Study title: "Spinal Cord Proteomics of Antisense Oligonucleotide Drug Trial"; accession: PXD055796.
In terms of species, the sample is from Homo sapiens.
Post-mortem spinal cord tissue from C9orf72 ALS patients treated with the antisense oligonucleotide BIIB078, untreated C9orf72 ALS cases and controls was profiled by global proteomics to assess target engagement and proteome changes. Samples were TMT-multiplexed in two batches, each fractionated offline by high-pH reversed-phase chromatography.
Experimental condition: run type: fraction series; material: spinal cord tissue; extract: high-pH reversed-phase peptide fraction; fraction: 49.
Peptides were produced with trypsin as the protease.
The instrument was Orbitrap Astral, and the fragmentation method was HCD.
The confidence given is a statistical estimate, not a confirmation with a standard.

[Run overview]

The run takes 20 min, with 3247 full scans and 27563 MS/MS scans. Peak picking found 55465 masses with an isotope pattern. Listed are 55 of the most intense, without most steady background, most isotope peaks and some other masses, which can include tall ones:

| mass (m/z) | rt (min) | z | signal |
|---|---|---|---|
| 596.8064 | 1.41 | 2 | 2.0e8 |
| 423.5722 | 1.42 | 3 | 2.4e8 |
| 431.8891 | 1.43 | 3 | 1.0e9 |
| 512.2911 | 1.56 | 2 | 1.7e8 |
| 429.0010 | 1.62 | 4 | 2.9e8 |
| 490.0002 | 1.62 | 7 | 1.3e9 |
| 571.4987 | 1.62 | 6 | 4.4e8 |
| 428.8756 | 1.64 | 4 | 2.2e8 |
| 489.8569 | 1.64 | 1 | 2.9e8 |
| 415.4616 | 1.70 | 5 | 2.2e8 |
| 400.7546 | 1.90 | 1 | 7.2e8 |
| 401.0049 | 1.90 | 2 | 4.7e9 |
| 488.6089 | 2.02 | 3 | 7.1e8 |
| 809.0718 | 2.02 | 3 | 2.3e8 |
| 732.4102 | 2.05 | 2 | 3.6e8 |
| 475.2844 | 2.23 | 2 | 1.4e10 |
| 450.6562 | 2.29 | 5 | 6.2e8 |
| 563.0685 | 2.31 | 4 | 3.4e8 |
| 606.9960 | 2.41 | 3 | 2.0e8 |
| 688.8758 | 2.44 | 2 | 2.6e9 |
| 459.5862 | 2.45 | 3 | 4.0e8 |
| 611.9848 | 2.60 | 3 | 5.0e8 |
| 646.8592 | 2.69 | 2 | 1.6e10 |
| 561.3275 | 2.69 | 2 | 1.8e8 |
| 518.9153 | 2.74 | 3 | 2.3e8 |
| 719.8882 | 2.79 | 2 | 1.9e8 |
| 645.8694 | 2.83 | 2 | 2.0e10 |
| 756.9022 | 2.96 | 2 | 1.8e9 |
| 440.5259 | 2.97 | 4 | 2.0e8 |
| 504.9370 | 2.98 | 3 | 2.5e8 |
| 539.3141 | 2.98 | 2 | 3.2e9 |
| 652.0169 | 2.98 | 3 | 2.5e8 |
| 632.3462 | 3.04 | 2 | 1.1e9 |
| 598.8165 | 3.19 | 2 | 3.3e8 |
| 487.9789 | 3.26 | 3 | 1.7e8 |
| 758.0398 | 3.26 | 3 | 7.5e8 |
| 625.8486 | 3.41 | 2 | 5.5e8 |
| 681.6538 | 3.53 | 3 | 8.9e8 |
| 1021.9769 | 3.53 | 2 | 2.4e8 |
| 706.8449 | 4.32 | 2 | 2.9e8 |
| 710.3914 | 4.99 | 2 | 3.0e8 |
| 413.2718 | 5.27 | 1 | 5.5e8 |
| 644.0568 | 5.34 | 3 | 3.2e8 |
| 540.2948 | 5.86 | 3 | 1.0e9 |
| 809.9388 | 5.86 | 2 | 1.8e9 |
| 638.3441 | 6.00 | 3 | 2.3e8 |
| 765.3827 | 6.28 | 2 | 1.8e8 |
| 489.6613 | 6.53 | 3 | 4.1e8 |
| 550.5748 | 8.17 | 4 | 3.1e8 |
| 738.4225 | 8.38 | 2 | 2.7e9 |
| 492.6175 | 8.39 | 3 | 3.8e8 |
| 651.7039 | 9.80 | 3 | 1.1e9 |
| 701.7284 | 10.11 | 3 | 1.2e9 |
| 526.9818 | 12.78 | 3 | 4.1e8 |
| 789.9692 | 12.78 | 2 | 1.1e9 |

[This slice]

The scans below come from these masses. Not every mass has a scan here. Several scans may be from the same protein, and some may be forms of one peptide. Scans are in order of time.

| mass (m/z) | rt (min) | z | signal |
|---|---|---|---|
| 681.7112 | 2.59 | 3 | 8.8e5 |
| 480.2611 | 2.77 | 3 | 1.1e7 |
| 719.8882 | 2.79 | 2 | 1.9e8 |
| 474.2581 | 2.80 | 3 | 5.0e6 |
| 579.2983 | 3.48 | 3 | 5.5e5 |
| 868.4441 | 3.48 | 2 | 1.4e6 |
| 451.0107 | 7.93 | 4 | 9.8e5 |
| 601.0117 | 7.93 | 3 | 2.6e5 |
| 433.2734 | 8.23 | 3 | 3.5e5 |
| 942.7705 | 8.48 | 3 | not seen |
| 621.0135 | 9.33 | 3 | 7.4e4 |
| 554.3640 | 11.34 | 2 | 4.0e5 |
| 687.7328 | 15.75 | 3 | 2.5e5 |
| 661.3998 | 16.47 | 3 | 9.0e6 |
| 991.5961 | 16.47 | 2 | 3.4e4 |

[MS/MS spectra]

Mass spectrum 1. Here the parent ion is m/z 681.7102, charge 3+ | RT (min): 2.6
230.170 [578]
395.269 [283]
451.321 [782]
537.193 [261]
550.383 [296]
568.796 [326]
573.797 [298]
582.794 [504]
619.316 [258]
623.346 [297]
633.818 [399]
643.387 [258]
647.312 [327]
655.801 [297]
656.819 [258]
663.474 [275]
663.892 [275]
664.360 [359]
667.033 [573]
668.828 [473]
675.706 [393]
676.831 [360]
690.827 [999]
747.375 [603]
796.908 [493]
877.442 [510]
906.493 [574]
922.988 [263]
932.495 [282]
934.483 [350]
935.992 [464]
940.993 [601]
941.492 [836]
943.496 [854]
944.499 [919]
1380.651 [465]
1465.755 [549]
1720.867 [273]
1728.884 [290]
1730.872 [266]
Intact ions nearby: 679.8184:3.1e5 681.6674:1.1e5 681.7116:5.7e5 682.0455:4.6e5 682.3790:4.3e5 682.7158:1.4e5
Proposed peptides:
- [TMTpro]-QRN[Deamidated]TETEESLVK[TMTpro] (fairly high)
Peak labels:
451.321 → y1
550.383 → y2
663.474 → y3
934.483 → b5
582.794 → b7 2+
647.312 → b8 2+
1380.651 → b9
690.827 → b9 2+
747.375 → b10 2+
796.908 → b11 2+
573.797 → b7-H2O 2+
906.493 → a5
675.706 → precursor-H2O 3+

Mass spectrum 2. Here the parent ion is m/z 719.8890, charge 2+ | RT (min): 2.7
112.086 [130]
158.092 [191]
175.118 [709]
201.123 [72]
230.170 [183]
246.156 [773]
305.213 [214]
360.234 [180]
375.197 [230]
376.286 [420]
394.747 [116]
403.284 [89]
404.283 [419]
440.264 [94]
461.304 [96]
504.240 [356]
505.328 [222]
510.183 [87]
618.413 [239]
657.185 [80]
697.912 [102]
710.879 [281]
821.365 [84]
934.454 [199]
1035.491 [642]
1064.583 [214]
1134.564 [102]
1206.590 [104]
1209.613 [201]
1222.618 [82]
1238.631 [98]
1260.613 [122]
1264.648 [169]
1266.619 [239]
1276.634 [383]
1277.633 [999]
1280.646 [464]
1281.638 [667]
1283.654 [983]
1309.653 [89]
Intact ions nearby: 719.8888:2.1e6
Proposed peptides:
- [TMTpro]-VTLTSEEEAR (high)
Peak labels:
175.118 → y1
246.156 → y2
375.197 → y3
504.240 → y4
821.365 → y7
934.454 → y8
1035.491 → y9
404.283 → b1
505.328 → b2
618.413 → b3
1064.583 → b7
1264.648 → b9
158.092 → y1-NH3
376.286 → a1
710.879 → precursor-H2O 2+
112.086 → immonium R-NH3
305.213 → whole tag

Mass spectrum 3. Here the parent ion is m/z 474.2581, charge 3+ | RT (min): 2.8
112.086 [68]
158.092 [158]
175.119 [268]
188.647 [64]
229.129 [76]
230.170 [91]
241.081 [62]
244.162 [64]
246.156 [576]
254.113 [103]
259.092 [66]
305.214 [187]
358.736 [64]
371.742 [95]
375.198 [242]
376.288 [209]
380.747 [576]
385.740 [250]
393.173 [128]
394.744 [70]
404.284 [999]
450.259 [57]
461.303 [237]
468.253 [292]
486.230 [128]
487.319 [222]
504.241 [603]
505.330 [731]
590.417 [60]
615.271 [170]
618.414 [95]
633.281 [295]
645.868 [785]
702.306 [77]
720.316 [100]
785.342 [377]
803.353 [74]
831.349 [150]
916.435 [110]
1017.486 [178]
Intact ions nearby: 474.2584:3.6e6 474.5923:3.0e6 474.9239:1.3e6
Relative to scan 2, this peptide measures about 18.01 Da lighter. Shared peaks include scan 2's b1, b2, b3, y1, y2, y3 and y4. Moved by the same mass: that scan's y7 to 803.353, y8 to 916.435, y9 to 1017.486.
Proposed peptides:
- [TMTpro]-VTLT[Dehydrated]SEEEAR (medium)
- [TMTpro]-VTLTS[Dehydrated]EEEAR (very low)
The doubt is over which residue is modified.
Peak labels (first sequence):
175.119 → y1
246.156 → y2
375.198 → y3
504.241 → y4
633.281 → y5
720.316 → y6
803.353 → y7
916.435 → y8
1017.486 → y9
404.284 → b1
505.330 → b2
618.414 → b3
158.092 → y1-NH3
229.129 → y2-NH3
486.230 → y4-H2O
615.271 → y5-H2O
702.306 → y6-H2O
785.342 → y7-H2O
393.173 → y7-H2O 2+
487.319 → b2-H2O
376.288 → a1
590.417 → a3
468.253 → precursor-H2O 3+
241.081 → int(EE-H2O)
259.092 → int(EE)
112.086 → immonium R-NH3
305.214 → whole tag

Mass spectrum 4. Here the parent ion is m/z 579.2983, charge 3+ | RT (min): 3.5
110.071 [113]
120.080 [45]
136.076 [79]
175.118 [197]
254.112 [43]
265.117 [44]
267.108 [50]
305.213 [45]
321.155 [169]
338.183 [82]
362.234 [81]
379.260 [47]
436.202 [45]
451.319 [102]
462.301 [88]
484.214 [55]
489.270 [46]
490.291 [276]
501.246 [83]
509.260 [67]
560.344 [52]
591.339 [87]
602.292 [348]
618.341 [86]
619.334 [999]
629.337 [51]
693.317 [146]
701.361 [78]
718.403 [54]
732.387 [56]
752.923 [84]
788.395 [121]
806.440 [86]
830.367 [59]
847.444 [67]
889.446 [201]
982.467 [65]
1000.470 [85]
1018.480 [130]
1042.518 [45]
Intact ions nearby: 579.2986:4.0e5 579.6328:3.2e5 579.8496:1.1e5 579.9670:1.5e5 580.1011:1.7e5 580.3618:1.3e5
Proposed peptides:
- [TMTpro]-GQEVETSVTYYR (high)
Peak labels:
175.118 → y1
338.183 → y2
501.246 → y3
602.292 → y4
701.361 → y5
788.395 → y6
889.446 → y7
1018.480 → y8
362.234 → b1
490.291 → b2
619.334 → b3
718.403 → b4
847.444 → b5
321.155 → y2-NH3
484.214 → y3-NH3
1000.470 → y8-H2O
462.301 → a2
591.339 → a3
265.117 → int(TY)
136.076 → immonium Y
305.213 → whole tag

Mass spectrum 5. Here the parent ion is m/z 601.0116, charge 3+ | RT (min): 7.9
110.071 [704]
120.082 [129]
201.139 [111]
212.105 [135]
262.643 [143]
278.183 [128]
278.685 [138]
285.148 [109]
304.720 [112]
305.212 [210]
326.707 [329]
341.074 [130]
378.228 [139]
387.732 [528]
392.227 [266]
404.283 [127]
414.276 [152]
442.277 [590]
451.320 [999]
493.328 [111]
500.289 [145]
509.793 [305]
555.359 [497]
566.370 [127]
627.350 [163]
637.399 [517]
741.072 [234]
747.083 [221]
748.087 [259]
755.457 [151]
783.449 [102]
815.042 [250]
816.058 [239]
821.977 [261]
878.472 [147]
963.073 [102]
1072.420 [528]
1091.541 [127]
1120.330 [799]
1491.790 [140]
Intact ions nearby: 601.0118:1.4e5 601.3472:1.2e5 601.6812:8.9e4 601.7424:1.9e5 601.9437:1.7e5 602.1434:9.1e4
Proposed peptides:
- [TMTpro]-HLPMPFHWK[TMTpro] (high)
Peak labels:
451.320 → y1
637.399 → y2
387.732 → y3 2+
509.793 → y5 2+
442.277 → b1
555.359 → b2
278.183 → b2 2+
326.707 → b3 2+
783.449 → b4
392.227 → b4 2+
414.276 → a1
755.457 → a4
110.071 → immonium H
120.082 → immonium F
305.212 → whole tag

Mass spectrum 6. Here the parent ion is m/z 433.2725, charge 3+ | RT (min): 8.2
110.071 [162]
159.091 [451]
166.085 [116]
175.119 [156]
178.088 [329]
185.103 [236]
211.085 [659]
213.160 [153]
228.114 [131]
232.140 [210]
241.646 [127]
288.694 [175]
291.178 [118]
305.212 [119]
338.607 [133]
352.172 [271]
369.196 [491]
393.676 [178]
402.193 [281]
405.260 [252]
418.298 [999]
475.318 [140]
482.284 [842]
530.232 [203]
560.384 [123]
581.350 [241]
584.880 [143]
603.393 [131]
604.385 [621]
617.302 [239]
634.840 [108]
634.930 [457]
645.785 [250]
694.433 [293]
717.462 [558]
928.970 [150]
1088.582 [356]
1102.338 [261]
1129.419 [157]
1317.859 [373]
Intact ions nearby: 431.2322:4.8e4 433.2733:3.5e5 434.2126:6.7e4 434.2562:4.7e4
Proposed peptides:
- [TMTpro]-LWLVIHGR (high)
Peak labels:
175.119 → y1
232.140 → y2
369.196 → y3
185.103 → y3 2+
482.284 → y4
241.646 → y4 2+
581.350 → y5
291.178 → y5 2+
694.433 → y6
418.298 → b1
604.385 → b2
717.462 → b3
352.172 → y3-NH3
213.160 → int(LV)
110.071 → immonium H
159.091 → immonium W
305.212 → whole tag

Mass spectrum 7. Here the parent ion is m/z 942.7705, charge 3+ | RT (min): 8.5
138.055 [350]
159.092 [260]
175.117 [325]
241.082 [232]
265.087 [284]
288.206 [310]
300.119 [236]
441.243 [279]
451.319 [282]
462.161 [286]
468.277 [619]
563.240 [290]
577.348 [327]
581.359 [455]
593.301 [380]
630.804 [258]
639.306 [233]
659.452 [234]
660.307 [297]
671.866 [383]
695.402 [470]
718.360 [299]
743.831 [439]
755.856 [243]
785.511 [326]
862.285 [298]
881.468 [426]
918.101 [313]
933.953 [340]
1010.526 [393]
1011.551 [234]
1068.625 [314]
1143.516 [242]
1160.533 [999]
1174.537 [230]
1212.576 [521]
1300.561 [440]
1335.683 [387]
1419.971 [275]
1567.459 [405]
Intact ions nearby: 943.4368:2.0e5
Proposed peptides:
- [TMTpro]-YLNWESDQPDNPSEENC[Carbamidomethyl]GVIR (high)
Peak labels:
175.117 → y1
288.206 → y2
718.360 → y6
1160.533 → y10
743.831 → y13 2+
468.277 → b1
581.359 → b2
695.402 → b3
881.468 → b4
1010.526 → b5
1212.576 → b7
1143.516 → y10-NH3
159.092 → immonium W

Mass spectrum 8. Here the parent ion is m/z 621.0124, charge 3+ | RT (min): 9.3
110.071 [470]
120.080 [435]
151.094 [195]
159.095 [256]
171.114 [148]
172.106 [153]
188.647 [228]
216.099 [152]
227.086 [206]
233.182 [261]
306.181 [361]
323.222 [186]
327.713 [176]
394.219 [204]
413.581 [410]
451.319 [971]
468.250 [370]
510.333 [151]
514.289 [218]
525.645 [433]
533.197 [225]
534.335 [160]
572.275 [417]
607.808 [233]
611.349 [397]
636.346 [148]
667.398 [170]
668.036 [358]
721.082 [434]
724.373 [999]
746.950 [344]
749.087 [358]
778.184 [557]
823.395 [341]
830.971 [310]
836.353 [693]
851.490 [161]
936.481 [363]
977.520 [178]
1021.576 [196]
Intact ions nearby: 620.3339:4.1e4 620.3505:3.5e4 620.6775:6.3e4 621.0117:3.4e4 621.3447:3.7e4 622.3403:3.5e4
Proposed peptides: no reliable match

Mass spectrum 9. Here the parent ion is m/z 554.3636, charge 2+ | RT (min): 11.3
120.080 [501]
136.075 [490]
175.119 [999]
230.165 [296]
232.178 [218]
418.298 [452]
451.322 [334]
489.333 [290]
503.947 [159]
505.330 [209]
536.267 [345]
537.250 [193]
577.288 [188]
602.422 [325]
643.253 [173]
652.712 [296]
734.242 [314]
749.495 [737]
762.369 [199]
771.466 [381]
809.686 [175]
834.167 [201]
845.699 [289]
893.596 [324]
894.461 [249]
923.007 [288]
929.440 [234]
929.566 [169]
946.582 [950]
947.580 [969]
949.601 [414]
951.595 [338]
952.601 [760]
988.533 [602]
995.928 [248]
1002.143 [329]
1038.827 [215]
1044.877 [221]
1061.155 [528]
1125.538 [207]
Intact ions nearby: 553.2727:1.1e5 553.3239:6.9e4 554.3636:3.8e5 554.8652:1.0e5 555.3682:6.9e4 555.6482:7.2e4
Proposed peptides:
- [TMTpro]-LALFLAR (fairly high)
Peak labels:
175.119 → y1
418.298 → b1
489.333 → b2
602.422 → b3
749.495 → b4
120.080 → immonium F

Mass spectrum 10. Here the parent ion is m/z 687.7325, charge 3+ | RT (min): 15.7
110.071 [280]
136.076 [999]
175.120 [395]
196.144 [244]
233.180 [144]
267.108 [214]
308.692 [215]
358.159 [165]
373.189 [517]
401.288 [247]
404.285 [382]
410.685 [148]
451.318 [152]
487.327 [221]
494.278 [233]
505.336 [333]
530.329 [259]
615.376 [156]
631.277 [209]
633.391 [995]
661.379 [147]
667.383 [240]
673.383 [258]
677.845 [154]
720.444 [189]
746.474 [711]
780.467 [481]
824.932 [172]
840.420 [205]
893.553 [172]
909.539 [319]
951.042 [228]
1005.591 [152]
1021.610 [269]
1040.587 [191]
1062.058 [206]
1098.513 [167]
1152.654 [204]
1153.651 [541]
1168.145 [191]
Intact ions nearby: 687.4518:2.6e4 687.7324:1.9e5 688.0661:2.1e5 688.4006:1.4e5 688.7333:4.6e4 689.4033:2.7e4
Proposed peptides:
- [TMTpro]-VTQLYMQLLHEIIR (high)
Peak labels:
175.120 → y1
401.288 → y3
530.329 → y4
667.383 → y5
780.467 → y6
893.553 → y7
1021.610 → y8
1152.654 → y9
404.285 → b1
505.336 → b2
633.391 → b3
746.474 → b4
909.539 → b5
1040.587 → b6
487.327 → b2-H2O
615.376 → b3-H2O
267.108 → int(HE)
373.189 → int(MQL)
110.071 → immonium H
136.076 → immonium Y

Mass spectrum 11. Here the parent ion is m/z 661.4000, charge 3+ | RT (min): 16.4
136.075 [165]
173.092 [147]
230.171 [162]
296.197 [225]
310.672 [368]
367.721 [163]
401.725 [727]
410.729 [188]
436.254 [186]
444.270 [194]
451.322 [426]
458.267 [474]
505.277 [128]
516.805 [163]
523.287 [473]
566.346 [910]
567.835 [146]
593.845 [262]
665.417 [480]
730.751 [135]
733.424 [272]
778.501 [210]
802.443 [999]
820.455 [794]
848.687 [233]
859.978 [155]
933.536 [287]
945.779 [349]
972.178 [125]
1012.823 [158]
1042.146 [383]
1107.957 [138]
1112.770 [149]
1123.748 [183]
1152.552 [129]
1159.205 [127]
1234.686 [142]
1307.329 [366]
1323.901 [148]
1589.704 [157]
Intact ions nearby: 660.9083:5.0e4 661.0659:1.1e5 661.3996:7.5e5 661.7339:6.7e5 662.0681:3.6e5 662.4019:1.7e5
Proposed peptides:
- [TMTpro]-MSPLSIVTALVDK[TMTpro] (high)
Peak labels:
451.322 → y1
566.346 → y2
665.417 → y3
778.501 → y4
436.254 → b1
523.287 → b2
733.424 → b4
820.455 → b5
933.536 → b6
505.277 → b2-H2O
802.443 → b5-H2O
173.092 → int(TA)

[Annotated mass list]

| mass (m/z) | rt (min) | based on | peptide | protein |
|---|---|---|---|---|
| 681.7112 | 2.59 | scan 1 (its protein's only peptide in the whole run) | [TMTpro]-QRN[Deamidated]TETEESLVK[TMTpro] | GUK1 (rests on one peptide) |
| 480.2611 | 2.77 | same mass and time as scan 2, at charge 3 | [TMTpro]-VTLTSEEEAR | LDHA |
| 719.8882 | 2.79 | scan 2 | [TMTpro]-VTLTSEEEAR | LDHA |
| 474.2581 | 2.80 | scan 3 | [TMTpro]-VTLT[Dehydrated]SEEEAR (site uncertain) | LDHA |
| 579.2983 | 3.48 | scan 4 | [TMTpro]-GQEVETSVTYYR | CYB5B |
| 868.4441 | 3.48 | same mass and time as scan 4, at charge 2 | [TMTpro]-GQEVETSVTYYR | CYB5B |
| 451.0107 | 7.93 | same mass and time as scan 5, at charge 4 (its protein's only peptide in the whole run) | [TMTpro]-HLPMPFHWK[TMTpro] | STAT6 (rests on one peptide) |
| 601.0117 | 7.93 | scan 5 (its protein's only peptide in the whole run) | [TMTpro]-HLPMPFHWK[TMTpro] | STAT6 (rests on one peptide) |
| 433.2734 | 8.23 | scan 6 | [TMTpro]-LWLVIHGR | CYB5B |
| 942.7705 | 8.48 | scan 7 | [TMTpro]-YLNWESDQPDNPSEENC[Carbamidomethyl]GVIR | MRC2 |
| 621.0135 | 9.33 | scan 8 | unlabelled | - |
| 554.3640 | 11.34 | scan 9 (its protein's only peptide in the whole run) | [TMTpro]-LALFLAR | ABHD16A (or a close relative) (rests on one peptide) |
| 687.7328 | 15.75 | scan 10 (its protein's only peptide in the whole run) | [TMTpro]-VTQLYMQLLHEIIR | ANGPTL1 (or a close relative) (rests on one peptide) |
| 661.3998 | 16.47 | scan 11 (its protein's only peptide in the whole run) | [TMTpro]-MSPLSIVTALVDK[TMTpro] | ACOT9 (rests on one peptide) |
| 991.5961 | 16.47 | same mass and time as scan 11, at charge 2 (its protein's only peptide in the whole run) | [TMTpro]-MSPLSIVTALVDK[TMTpro] | ACOT9 (rests on one peptide) |

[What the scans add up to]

- Scans 4 and 6: 2 peptides of Cytochrome b5 type B (CYB5B, O43169). These scans cover residues 17-28 and 41-48 of its 150 residues.